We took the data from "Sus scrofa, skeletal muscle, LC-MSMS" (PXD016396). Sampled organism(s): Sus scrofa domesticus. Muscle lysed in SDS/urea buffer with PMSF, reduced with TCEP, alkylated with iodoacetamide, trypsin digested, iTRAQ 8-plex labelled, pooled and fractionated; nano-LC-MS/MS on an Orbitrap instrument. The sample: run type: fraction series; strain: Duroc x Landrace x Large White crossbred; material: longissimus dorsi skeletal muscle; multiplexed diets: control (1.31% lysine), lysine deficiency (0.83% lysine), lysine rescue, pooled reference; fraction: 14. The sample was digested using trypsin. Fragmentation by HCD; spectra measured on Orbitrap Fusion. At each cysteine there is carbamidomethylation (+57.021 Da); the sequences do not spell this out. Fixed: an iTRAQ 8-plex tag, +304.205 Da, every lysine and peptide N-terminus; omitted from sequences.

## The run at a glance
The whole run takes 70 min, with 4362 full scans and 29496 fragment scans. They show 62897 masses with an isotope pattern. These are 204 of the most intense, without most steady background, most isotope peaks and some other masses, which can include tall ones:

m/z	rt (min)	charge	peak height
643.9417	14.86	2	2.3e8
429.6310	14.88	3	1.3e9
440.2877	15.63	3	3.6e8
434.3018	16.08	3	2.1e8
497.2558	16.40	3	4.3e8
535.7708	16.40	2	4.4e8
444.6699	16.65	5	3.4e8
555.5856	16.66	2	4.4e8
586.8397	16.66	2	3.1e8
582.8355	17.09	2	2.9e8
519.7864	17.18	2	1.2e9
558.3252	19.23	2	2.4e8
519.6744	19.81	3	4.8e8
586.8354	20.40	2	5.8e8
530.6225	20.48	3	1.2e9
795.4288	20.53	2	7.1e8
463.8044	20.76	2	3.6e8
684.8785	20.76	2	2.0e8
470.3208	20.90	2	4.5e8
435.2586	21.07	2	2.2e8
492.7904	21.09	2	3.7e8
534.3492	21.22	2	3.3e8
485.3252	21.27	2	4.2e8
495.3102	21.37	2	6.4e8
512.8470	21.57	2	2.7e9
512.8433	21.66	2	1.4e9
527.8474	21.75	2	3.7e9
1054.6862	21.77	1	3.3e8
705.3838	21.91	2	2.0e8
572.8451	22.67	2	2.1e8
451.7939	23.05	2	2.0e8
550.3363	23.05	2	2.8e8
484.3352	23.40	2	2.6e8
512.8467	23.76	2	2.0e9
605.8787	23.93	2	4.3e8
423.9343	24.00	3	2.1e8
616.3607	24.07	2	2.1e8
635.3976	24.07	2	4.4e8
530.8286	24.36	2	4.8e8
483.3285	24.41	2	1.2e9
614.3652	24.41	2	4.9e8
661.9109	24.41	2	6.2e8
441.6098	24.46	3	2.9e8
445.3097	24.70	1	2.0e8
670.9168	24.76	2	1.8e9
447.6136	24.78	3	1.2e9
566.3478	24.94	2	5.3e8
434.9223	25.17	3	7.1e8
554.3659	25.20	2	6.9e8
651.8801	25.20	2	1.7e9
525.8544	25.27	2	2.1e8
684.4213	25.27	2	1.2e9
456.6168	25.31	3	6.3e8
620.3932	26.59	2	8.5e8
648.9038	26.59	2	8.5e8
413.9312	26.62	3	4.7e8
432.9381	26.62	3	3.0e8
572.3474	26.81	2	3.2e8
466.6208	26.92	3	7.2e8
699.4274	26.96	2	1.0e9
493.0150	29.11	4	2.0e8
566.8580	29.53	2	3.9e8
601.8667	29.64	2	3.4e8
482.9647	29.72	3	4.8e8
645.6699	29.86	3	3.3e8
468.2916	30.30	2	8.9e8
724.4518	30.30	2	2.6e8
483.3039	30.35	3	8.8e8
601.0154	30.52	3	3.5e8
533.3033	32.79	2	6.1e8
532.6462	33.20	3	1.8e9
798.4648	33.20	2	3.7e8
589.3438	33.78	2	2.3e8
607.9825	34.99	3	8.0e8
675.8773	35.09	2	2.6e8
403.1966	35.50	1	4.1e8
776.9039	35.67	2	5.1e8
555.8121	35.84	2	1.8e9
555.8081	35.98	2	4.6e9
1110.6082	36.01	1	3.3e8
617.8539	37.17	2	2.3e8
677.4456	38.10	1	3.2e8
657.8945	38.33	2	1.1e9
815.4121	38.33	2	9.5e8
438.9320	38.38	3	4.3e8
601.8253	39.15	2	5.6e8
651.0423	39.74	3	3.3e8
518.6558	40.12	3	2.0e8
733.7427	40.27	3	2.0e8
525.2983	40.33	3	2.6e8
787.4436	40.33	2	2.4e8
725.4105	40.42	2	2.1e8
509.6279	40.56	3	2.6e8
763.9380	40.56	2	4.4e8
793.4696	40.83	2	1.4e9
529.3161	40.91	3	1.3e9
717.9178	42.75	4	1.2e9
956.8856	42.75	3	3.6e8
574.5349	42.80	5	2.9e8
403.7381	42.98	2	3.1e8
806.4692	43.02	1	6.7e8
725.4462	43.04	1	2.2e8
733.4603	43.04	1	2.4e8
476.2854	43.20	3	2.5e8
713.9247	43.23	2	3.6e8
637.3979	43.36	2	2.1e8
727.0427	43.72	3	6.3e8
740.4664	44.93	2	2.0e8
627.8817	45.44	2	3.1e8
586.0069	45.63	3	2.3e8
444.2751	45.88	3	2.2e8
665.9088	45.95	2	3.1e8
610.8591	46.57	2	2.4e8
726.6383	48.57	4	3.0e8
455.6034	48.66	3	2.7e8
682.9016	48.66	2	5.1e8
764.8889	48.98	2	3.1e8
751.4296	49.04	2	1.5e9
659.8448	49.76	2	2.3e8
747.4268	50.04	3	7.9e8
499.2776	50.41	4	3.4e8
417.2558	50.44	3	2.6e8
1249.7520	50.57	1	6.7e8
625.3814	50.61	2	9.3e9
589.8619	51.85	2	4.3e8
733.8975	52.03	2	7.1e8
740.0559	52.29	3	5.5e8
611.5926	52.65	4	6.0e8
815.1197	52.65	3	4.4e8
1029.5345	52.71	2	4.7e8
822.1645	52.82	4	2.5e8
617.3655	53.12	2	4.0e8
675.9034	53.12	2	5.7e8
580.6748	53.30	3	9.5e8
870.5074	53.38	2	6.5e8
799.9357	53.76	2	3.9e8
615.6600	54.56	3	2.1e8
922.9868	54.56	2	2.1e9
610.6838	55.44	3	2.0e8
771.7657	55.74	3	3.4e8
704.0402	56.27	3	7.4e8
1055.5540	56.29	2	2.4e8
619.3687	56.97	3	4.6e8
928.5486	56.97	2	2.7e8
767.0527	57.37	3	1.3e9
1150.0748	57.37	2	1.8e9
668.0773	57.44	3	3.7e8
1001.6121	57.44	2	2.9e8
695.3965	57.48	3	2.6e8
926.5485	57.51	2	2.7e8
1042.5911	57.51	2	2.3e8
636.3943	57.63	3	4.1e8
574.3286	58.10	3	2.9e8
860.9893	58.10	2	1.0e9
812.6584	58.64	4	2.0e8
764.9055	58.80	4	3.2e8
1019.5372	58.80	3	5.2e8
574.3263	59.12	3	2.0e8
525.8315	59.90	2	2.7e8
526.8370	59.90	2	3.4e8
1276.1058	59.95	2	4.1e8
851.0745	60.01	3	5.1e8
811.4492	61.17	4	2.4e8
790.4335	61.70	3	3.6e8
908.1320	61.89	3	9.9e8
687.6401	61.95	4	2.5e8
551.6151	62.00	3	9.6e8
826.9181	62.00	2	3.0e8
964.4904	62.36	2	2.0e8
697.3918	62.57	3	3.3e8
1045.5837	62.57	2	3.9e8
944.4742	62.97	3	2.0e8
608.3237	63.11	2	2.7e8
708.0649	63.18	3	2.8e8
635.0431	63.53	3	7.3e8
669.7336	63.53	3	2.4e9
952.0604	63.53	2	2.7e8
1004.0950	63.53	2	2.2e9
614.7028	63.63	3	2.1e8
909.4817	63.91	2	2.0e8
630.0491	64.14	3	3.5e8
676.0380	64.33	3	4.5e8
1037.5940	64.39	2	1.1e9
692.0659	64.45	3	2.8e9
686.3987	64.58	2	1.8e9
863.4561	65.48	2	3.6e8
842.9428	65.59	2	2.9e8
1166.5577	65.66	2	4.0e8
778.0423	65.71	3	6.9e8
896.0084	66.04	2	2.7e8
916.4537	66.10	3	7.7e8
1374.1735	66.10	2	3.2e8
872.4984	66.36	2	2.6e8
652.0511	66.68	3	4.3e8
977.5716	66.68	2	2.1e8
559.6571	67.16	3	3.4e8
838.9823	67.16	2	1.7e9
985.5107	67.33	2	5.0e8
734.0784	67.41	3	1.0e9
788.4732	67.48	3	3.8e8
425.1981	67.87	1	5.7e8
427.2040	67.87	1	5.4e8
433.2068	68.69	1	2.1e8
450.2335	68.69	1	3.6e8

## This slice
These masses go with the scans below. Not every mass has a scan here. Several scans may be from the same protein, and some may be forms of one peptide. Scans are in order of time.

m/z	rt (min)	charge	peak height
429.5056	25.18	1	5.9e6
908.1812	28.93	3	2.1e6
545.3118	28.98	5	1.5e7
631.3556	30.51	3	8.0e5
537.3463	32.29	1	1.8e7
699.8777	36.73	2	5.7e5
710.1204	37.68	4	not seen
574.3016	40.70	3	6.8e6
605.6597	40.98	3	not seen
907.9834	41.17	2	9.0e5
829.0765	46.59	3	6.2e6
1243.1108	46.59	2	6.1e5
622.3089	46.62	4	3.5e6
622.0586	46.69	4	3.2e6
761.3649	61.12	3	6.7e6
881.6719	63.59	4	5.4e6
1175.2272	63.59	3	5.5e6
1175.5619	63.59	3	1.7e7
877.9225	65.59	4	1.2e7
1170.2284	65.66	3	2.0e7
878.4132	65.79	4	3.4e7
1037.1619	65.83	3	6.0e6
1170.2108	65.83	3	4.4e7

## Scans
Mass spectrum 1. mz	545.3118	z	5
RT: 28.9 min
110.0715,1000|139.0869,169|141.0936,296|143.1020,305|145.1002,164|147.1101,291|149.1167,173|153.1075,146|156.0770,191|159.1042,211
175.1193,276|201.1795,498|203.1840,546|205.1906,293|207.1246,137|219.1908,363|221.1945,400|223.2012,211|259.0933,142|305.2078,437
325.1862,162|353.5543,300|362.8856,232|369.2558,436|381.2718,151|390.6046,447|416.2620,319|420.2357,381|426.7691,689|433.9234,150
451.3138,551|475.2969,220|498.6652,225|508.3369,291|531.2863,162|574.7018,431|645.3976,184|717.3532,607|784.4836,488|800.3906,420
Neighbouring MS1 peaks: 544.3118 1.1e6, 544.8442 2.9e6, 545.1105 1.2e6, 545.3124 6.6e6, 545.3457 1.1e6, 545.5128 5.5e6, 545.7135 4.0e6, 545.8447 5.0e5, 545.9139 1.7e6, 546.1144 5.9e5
Proposed sequence: DKPHVNVGTIGHVDHGK (99%)
What each peak is: 110.0715 [imm H]; 426.7691 [b2²⁺]; 451.3138 [y1]; 305.2078 [intact tag]; 420.2357 [b1]; 508.3369 [y2]; 362.8856 [b4³⁺]; 475.2969 [b3²⁺]; 645.3976 [y3]; 433.9234 [b6³⁺]

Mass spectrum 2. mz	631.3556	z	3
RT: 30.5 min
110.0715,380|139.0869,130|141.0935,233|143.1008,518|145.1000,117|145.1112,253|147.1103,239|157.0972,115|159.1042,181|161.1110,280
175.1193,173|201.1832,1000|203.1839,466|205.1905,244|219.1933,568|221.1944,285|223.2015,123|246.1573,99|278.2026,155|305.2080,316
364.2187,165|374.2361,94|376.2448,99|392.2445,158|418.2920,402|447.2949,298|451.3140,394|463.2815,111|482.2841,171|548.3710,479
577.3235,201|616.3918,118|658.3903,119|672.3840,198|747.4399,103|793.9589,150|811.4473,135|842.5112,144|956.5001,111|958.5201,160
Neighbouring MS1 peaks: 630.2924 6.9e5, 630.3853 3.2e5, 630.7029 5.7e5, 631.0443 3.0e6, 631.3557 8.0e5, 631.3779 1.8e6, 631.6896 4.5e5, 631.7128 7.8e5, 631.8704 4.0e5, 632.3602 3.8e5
Proposed sequence: LPTHSQLGDTSK (40%) / another sequence or form (60%)
What each peak is: 418.2920 [b1]; 451.3140 [y1]; 110.0715 [imm H]; 811.4473 [y5]; 616.3918 [b3]

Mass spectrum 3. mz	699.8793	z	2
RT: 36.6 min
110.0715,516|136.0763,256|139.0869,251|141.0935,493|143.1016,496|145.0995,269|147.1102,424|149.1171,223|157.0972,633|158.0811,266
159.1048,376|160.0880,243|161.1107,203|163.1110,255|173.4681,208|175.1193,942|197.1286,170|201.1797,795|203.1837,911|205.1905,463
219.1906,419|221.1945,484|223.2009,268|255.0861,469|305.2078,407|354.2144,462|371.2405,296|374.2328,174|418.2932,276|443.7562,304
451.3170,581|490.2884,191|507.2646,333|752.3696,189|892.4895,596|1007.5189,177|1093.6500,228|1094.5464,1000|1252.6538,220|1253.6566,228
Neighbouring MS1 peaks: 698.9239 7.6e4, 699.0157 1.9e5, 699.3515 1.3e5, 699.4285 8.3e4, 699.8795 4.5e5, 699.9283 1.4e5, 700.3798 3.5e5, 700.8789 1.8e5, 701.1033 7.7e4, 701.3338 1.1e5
Proposed sequence: SN[Deamidated]SASYIPVR (99%)
What each peak is: 175.1193 [y1]; 892.4895 [y8]; 354.2144 [y3-NH3]; 371.2405 [y3]; 136.0763 [imm Y]; 752.3696 [b5]; 1007.5189 [y9]

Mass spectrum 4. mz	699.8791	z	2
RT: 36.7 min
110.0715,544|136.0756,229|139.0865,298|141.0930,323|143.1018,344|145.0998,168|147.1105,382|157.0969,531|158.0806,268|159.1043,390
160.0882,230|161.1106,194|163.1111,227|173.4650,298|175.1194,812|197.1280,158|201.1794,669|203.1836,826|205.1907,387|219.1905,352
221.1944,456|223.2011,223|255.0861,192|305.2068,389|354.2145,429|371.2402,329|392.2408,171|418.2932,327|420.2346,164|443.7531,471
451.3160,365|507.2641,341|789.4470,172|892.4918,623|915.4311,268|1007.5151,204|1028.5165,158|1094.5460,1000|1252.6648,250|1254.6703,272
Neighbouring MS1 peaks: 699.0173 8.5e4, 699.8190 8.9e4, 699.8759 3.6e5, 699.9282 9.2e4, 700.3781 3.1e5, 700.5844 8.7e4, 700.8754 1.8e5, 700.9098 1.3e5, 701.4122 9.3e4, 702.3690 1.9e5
The same precursor as scan 3 and at about the same time. Recurring here: scan 3's y1, y3, y8 and y9.
Proposed sequence: SN[Deamidated]SASYIPVR (99%)
What each peak is: 175.1194 [y1]; 892.4918 [y8]; 354.2145 [y3-NH3]; 507.2641 [b2]; 371.2402 [y3]; 915.4311 [b6]; 136.0756 [imm Y]; 1007.5151 [y9]; 392.2408 [b1]; 1028.5165 [b7]

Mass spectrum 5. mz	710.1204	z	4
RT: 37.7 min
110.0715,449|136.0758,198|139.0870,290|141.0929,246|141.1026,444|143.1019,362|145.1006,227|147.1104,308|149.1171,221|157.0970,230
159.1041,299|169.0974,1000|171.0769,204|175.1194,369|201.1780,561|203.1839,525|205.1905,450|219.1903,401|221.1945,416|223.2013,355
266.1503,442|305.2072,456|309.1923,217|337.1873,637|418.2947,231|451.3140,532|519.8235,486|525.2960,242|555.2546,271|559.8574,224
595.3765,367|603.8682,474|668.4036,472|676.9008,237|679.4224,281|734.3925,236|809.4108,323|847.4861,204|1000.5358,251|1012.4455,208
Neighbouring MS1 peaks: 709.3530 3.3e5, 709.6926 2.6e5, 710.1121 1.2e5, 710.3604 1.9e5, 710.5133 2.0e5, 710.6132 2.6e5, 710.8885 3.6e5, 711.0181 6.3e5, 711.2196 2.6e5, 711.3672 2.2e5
Proposed sequence: GADLQAPSHPEMPHGMAPQQK at M+2 (40%) / GSARPRPCPTPTSASTTTRRMSR at M+2 (15%) / another sequence or form (45%)
What each peak is for the leading candidate: 451.3140 [y1]; 110.0715 [imm H]; 809.4108 [b13-H2O²⁺]

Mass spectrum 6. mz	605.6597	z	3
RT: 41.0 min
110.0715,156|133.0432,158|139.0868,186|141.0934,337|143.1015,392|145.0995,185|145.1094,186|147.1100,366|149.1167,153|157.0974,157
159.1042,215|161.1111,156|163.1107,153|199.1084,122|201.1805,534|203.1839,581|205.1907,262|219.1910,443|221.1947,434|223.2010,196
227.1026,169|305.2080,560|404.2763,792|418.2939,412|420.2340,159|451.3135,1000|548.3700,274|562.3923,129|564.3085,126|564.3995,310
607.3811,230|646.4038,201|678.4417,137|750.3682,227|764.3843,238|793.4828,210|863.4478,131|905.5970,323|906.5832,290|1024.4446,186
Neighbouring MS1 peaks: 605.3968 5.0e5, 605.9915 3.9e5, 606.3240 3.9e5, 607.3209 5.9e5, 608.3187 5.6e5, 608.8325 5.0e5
Proposed sequence: VCADCNLNLK (99%)
What each peak is: 451.3135 [y1]; 404.2763 [b1]; 564.3995 [y2]; 750.3682 [b4]; 1024.4446 [b6]; 133.0432 [imm C(cam)]; 678.4417 [y3]; 564.3085 [b2]

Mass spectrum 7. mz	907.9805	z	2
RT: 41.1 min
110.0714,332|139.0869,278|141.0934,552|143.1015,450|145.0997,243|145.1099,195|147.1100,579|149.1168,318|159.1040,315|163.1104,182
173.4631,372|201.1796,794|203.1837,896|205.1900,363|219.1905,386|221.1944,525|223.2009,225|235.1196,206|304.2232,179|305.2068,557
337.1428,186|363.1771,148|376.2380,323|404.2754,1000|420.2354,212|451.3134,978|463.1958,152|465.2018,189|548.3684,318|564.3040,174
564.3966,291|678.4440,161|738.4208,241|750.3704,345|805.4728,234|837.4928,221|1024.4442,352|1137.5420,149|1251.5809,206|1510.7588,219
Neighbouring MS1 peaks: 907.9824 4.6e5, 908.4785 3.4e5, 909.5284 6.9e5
The same neutral mass as scan 6, at another charge and at about the same time. The peaks in common include scan 6's b1, b2, b4, b6, y1, y2 and y3.
Proposed sequence: VCADCNLNLK (99%)
What each peak is: 404.2754 [b1]; 451.3134 [y1]; 1024.4442 [b6]; 750.3704 [b4]; 564.3966 [y2]; 1251.5809 [b8]; 564.3040 [b2]; 678.4440 [y3]; 1137.5420 [b7]

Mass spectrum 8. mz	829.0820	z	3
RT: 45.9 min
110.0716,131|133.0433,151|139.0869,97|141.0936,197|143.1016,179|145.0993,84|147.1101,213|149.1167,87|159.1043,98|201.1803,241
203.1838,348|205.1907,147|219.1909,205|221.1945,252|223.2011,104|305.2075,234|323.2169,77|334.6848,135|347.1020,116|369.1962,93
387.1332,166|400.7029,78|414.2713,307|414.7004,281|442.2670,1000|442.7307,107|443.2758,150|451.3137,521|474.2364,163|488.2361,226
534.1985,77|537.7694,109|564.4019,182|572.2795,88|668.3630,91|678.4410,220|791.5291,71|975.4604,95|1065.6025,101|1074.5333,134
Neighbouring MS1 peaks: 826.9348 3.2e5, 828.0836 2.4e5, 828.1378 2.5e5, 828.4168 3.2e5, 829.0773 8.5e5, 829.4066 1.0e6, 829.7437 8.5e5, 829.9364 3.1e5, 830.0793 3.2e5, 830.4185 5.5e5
Compared with scan 6, this peptide measures about 670.27 Da heavier. Recurring here: that scan's y1, y2 and y3. Shifted by that mass: scan 6's b1 to 1074.5333 (b6 here).
Proposed sequence: HPECFVCADCNLNLK (99%)
What each peak is: 442.2670 [b1]; 451.3137 [y1]; 414.2713 [a1]; 414.7004 [b4²⁺]; 488.2361 [b5²⁺]; 678.4410 [y3]; 564.4019 [y2]; 387.1332 [internal PEC]; 133.0433 [imm C(cam)]; 334.6848 [b3²⁺]; 1074.5333 [b6]; 110.0716 [imm H]; 347.1020 [internal CAD]; 537.7694 [b6²⁺]; 1065.6025 [y6]; 975.4604 [b5]; 668.3630 [b3]; 534.1985 [internal PECF]; 791.5291 [y4]

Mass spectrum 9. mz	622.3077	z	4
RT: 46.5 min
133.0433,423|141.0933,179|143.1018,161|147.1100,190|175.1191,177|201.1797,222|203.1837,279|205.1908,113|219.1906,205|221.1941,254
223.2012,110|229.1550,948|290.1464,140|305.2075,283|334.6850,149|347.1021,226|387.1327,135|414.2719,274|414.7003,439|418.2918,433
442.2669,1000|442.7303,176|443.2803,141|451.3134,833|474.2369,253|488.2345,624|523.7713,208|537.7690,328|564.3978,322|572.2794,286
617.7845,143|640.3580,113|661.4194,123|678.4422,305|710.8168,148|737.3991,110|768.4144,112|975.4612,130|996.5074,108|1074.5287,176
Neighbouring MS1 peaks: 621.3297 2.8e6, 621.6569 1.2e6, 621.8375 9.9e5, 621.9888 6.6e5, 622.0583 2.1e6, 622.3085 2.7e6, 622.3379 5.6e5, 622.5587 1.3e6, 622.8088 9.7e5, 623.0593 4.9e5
Proposed sequence: HPECFVCADCNLNLK at M+1 (80%) / HPECFVCADCN[Deamidated]LNLK (20%)
What each peak is for the leading candidate: 442.2669 [b1]; 451.3134 [y1]; 488.2345 [b5²⁺]; 414.7003 [b4²⁺]; 133.0433 [imm C(cam)]; 537.7690 [b6²⁺]; 564.3978 [y2]; 678.4422 [y3]; 414.2719 [a1]; 347.1021 [internal CAD]; 1074.5287 [b6]; 334.6850 [b3²⁺]; 710.8168 [b9²⁺]; 617.7845 [b7²⁺]; 387.1327 [internal PEC]; 975.4612 [b5]; 661.4194 [y3-NH3]

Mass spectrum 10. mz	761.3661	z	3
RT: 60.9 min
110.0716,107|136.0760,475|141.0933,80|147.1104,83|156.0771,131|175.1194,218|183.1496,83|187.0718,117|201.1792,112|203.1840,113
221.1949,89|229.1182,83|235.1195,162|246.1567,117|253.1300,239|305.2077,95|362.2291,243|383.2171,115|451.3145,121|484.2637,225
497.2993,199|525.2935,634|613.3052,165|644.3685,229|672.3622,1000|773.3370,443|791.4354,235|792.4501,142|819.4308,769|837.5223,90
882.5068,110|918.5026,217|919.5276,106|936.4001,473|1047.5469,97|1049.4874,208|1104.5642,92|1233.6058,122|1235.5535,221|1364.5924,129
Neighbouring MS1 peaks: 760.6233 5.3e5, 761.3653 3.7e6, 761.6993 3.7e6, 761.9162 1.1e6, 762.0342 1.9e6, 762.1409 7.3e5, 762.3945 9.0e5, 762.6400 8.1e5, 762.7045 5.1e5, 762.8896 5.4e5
Proposed sequence: GYFFVEGELYCETHAR (99%)
What each peak is: 672.3622 [b3]; 819.4308 [b4]; 525.2935 [b2]; 136.0760 [imm Y]; 936.4001 [y7]; 773.3370 [y6]; 362.2291 [b1]; 791.4354 [a4]; 644.3685 [a3]; 484.2637 [y4]; 1235.5535 [y10]; 175.1194 [y1]; 918.5026 [b5]; 1049.4874 [y8]; 497.2993 [a2]; 613.3052 [y5]; 1364.5924 [y11]; 1233.6058 [b8]; 246.1567 [y2]; 187.0718 [internal EG]; 383.2171 [y3]; 110.0716 [imm H]; 1047.5469 [b6]; 1104.5642 [b7]; 229.1182 [internal VE]

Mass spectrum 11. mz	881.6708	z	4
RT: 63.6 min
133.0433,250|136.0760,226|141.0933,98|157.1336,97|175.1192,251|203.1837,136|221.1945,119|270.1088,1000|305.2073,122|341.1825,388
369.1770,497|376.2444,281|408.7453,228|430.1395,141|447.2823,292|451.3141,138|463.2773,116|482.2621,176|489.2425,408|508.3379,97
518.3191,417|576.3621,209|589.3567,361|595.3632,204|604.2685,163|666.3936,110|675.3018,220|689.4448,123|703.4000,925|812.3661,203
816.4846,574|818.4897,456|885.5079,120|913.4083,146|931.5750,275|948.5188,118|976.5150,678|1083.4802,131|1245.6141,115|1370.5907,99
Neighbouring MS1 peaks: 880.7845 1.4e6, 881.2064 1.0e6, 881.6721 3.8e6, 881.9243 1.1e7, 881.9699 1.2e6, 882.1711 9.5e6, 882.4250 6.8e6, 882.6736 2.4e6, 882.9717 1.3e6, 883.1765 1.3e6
Proposed sequence: AAAANLCPGDVILAIDGYGTESM[Oxidation]THADAQDR (90%)
What each peak is: 270.1088 [internal PGD]; 703.4000 [b5]; 976.5150 [b7]; 816.4846 [b6]; 369.1770 [internal PGDV]; 518.3191 [b3]; 489.2425 [y4]; 589.3567 [b4]; 447.2823 [b2]; 376.2444 [b1]; 175.1192 [y1]; 133.0433 [imm C(cam)]; 136.0760 [imm Y]; 675.3018 [y6]; 812.3661 [y7]; 482.2621 [internal PGDVI]; 604.2685 [y5]; 913.4083 [y8]; 430.1395 [internal CPGD]; 1083.4802 [y10-CH4SO]; 948.5188 [a7]; 1245.6141 [b10]; 1370.5907 [y13-CH4SO]

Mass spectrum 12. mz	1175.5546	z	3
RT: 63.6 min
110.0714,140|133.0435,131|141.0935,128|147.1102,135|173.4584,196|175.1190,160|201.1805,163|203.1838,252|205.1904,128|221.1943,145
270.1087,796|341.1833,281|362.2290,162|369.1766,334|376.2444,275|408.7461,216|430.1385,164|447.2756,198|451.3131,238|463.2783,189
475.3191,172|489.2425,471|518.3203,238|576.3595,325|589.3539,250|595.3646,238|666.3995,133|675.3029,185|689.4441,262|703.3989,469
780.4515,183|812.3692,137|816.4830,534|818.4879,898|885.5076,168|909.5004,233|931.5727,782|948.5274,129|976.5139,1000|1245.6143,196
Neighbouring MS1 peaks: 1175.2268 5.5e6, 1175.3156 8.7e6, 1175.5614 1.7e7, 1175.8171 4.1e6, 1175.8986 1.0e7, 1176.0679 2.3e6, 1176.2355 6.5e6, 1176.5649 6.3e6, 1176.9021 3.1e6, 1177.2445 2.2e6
Proposed sequence: AAAANLCPGDVILAIDGYGTESM[Oxidation]THADAQDR at M+1 (80%) / AAAANLCP[Oxidation]GDVILAIDGYGTESMTHADAQDR at M+1 (5%)
What each peak is for the leading candidate: 976.5139 [b7]; 270.1087 [internal PGD]; 816.4830 [b6]; 489.2425 [y4]; 703.3989 [b5]; 369.1766 [internal PGDV]; 376.2444 [b1]; 589.3539 [b4]; 518.3203 [b3]; 1245.6143 [b10]; 675.3029 [y6]; 430.1385 [internal CPGD]; 175.1190 [y1]; 110.0714 [imm H]; 812.3692 [y7]; 133.0435 [imm C(cam)]

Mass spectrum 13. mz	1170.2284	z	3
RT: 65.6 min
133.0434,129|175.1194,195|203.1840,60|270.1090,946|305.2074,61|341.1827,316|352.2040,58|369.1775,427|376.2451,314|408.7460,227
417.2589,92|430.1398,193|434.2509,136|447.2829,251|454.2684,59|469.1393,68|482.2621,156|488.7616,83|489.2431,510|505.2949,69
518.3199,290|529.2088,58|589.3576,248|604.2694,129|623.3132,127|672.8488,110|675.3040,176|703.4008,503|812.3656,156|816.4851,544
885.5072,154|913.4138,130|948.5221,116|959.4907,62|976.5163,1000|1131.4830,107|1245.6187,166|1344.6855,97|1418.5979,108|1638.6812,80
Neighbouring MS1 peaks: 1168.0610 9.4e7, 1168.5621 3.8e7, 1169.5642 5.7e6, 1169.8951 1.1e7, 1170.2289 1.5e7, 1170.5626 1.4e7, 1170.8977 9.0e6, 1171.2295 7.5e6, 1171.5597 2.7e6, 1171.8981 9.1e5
Proposed sequence: AAAANLCPGDVILAIDGYGTESMTHADAQDR at M+1 (99%)
What each peak is: 976.5163 [b7]; 270.1090 [internal PGD]; 816.4851 [b6]; 489.2431 [y4]; 703.4008 [b5]; 369.1775 [internal PGDV]; 376.2451 [b1]; 518.3199 [b3]; 447.2829 [b2]; 589.3576 [b4]; 175.1194 [y1]; 430.1398 [internal CPGD]; 675.3040 [y6]; 1245.6187 [b10]; 812.3656 [y7]; 482.2621 [internal PGDVI]; 913.4138 [y8]; 604.2694 [y5]; 133.0434 [imm C(cam)]; 948.5221 [a7]; 1418.5979 [y13]; 1131.4830 [y10]; 1344.6855 [b11]; 1638.6812 [y15]; 959.4907 [b7-NH3]

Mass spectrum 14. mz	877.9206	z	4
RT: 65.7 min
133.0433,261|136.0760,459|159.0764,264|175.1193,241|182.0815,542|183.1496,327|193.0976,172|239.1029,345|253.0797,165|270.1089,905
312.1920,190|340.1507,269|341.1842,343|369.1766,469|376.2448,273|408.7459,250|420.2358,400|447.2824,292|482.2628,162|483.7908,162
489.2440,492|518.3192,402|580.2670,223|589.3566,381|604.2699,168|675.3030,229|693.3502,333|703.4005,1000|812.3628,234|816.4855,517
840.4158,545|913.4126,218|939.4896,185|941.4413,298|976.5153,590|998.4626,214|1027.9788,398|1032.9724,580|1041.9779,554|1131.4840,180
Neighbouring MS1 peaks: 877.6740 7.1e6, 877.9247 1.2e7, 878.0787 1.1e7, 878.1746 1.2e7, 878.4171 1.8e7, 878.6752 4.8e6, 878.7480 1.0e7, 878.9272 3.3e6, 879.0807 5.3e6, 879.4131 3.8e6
Proposed sequence: AAAANLCPGDVILAIDGYGTESMTHADAQDR at M+1 (90%)
What each peak is: 703.4005 [b5]; 270.1089 [internal PGD]; 976.5153 [b7]; 816.4855 [b6]; 489.2440 [y4]; 369.1766 [internal PGDV]; 136.0760 [imm Y]; 518.3192 [b3]; 589.3566 [b4]; 447.2824 [b2]; 376.2448 [b1]; 133.0433 [imm C(cam)]; 175.1193 [y1]; 812.3628 [y7]; 675.3030 [y6]; 913.4126 [y8]; 1131.4840 [y10]; 604.2699 [y5]; 482.2628 [internal PGDVI]

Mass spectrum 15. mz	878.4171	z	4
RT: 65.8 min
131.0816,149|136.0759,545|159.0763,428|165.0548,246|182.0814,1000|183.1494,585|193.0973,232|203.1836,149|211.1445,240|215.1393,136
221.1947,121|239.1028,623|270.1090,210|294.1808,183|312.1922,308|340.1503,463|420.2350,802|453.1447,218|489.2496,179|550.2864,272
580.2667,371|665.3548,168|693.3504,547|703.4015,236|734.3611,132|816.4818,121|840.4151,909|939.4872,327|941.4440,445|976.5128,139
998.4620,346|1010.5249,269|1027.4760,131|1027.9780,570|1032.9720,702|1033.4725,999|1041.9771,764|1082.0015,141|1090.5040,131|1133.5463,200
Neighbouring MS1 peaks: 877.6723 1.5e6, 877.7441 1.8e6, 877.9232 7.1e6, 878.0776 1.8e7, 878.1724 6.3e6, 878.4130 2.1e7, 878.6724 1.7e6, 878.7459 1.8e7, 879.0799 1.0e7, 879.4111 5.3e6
Proposed sequence: AAAANLCPGDVILAIDGYGTESMTHADAQDR at M+3 (40%) / DQEGGGELGRGSAWGSVSEAGGESVSGRWAGGR at M+1 (15%) / AAAANLCPGDVILAIDGYGTESMTHADAQ[Deamidated]DR at M+2 (5%) / another sequence or form (40%)
What each peak is for the leading candidate: 136.0759 [imm Y]; 703.4015 [b5]; 489.2496 [y4]; 976.5128 [b7]; 816.4818 [b6]

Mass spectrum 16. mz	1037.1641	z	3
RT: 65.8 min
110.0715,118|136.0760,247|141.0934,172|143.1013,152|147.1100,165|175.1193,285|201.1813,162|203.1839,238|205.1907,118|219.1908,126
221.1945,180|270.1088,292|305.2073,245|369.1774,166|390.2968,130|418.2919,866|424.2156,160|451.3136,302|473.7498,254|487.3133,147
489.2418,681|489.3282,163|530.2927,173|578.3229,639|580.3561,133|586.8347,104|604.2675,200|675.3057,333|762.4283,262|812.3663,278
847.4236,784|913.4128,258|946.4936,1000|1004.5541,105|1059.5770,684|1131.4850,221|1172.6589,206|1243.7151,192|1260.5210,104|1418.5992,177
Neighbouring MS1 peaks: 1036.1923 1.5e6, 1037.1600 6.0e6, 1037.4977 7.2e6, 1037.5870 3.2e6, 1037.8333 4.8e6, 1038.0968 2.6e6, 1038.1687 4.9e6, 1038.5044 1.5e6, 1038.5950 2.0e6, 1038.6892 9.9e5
Compared with scan 11, the neutral mass is about 414.18 Da lighter. Shared peaks include that scan's y1, y4, y5, y6, y7 and y8.
Proposed sequence: LCPGDVILAIDGYGTESMTHADAQDR (99%)
What each peak is: 946.4936 [b6]; 418.2919 [b1]; 847.4236 [b5]; 1059.5770 [b7]; 489.2418 [y4]; 578.3229 [b2]; 675.3057 [y6]; 270.1088 [internal PGD]; 175.1193 [y1]; 812.3663 [y7]; 913.4128 [y8]; 136.0760 [imm Y]; 1131.4850 [y10]; 1172.6589 [b8]; 604.2675 [y5]; 1243.7151 [b9]; 1418.5992 [y13]; 369.1774 [internal PGDV]; 390.2968 [a1]; 110.0715 [imm H]; 1260.5210 [y11]

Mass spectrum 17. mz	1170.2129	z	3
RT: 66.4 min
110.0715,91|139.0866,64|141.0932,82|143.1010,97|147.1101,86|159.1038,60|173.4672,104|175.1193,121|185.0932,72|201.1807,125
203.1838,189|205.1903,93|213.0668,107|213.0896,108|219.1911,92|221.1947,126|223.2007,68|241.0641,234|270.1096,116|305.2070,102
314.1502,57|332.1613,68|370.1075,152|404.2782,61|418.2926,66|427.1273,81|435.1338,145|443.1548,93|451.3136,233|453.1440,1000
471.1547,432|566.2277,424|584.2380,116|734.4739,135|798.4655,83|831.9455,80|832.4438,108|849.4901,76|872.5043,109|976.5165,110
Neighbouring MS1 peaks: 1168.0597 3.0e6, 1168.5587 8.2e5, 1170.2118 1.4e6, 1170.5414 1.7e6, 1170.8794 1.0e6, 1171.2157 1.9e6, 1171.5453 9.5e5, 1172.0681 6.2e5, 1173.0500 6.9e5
Proposed sequence: AAAANLCPGDVILAIDGYGTESMTHADAQDR at M+1 (35%) / AAAANLCPGDVILAIDGYGTESMTHADAQ[Deamidated]DR (25%) / another sequence or form (40%)
What each peak is for the leading candidate: 175.1193 [y1]; 976.5165 [b7]; 110.0715 [imm H]; 798.4655 [b6-H2O]

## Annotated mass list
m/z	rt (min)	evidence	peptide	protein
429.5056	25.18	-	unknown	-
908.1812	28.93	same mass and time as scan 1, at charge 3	DKPHVNVGTIGHVDHGK	Elongation factor Tu (A0A4X1UAP2)
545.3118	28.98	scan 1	DKPHVNVGTIGHVDHGK	Elongation factor Tu (A0A4X1UAP2)
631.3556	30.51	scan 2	LPTHSQLGDTSK (only a guess)	MLIP, if the peptide is right
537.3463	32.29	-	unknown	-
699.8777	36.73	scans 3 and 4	SN[Deamidated]SASYIPVR	MLIP
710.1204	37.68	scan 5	GADLQAPSHPEMPHGMAPQQK at M+2 (only a guess)	MLIP, if the peptide is right
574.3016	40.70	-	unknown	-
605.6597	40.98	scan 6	VCADCNLNLK	PDLIM3
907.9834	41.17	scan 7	VCADCNLNLK	PDLIM3
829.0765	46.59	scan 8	HPECFVCADCNLNLK	PDLIM3
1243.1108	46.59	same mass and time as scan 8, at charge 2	HPECFVCADCNLNLK	PDLIM3
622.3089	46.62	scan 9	HPECFVCADCNLNLK at M+1 (uncertain)	PDLIM3
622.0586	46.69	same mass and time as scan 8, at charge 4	HPECFVCADCNLNLK	PDLIM3
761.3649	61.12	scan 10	GYFFVEGELYCETHAR	PDLIM3
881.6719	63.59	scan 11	AAAANLCPGDVILAIDGYGTESM[Oxidation]THADAQDR	PDLIM3
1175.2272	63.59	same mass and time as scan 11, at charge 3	AAAANLCPGDVILAIDGYGTESM[Oxidation]THADAQDR	PDLIM3
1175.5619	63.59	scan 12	AAAANLCPGDVILAIDGYGTESM[Oxidation]THADAQDR at M+1 (site uncertain)	PDLIM3
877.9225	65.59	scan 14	AAAANLCPGDVILAIDGYGTESMTHADAQDR at M+1	PDLIM3
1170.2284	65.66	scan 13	AAAANLCPGDVILAIDGYGTESMTHADAQDR at M+1	PDLIM3
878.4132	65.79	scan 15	AAAANLCPGDVILAIDGYGTESMTHADAQDR at M+3 (only a guess)	PDLIM3, if the peptide is right
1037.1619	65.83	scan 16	LCPGDVILAIDGYGTESMTHADAQDR	PDLIM3
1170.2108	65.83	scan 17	AAAANLCPGDVILAIDGYGTESMTHADAQDR at M+1 (only a guess)	PDLIM3, if the peptide is right

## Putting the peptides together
- Scans 6, 7, 8, 9, 10, 11, 12, 13, 14 and 16: 5 peptides of PDZ and LIM domain protein 3 (PDLIM3, Q6QGC0). These scans cover residues 38-68, 315-329 and 332-347 of its 365 residues. Scans 15 and 17 may belong here too.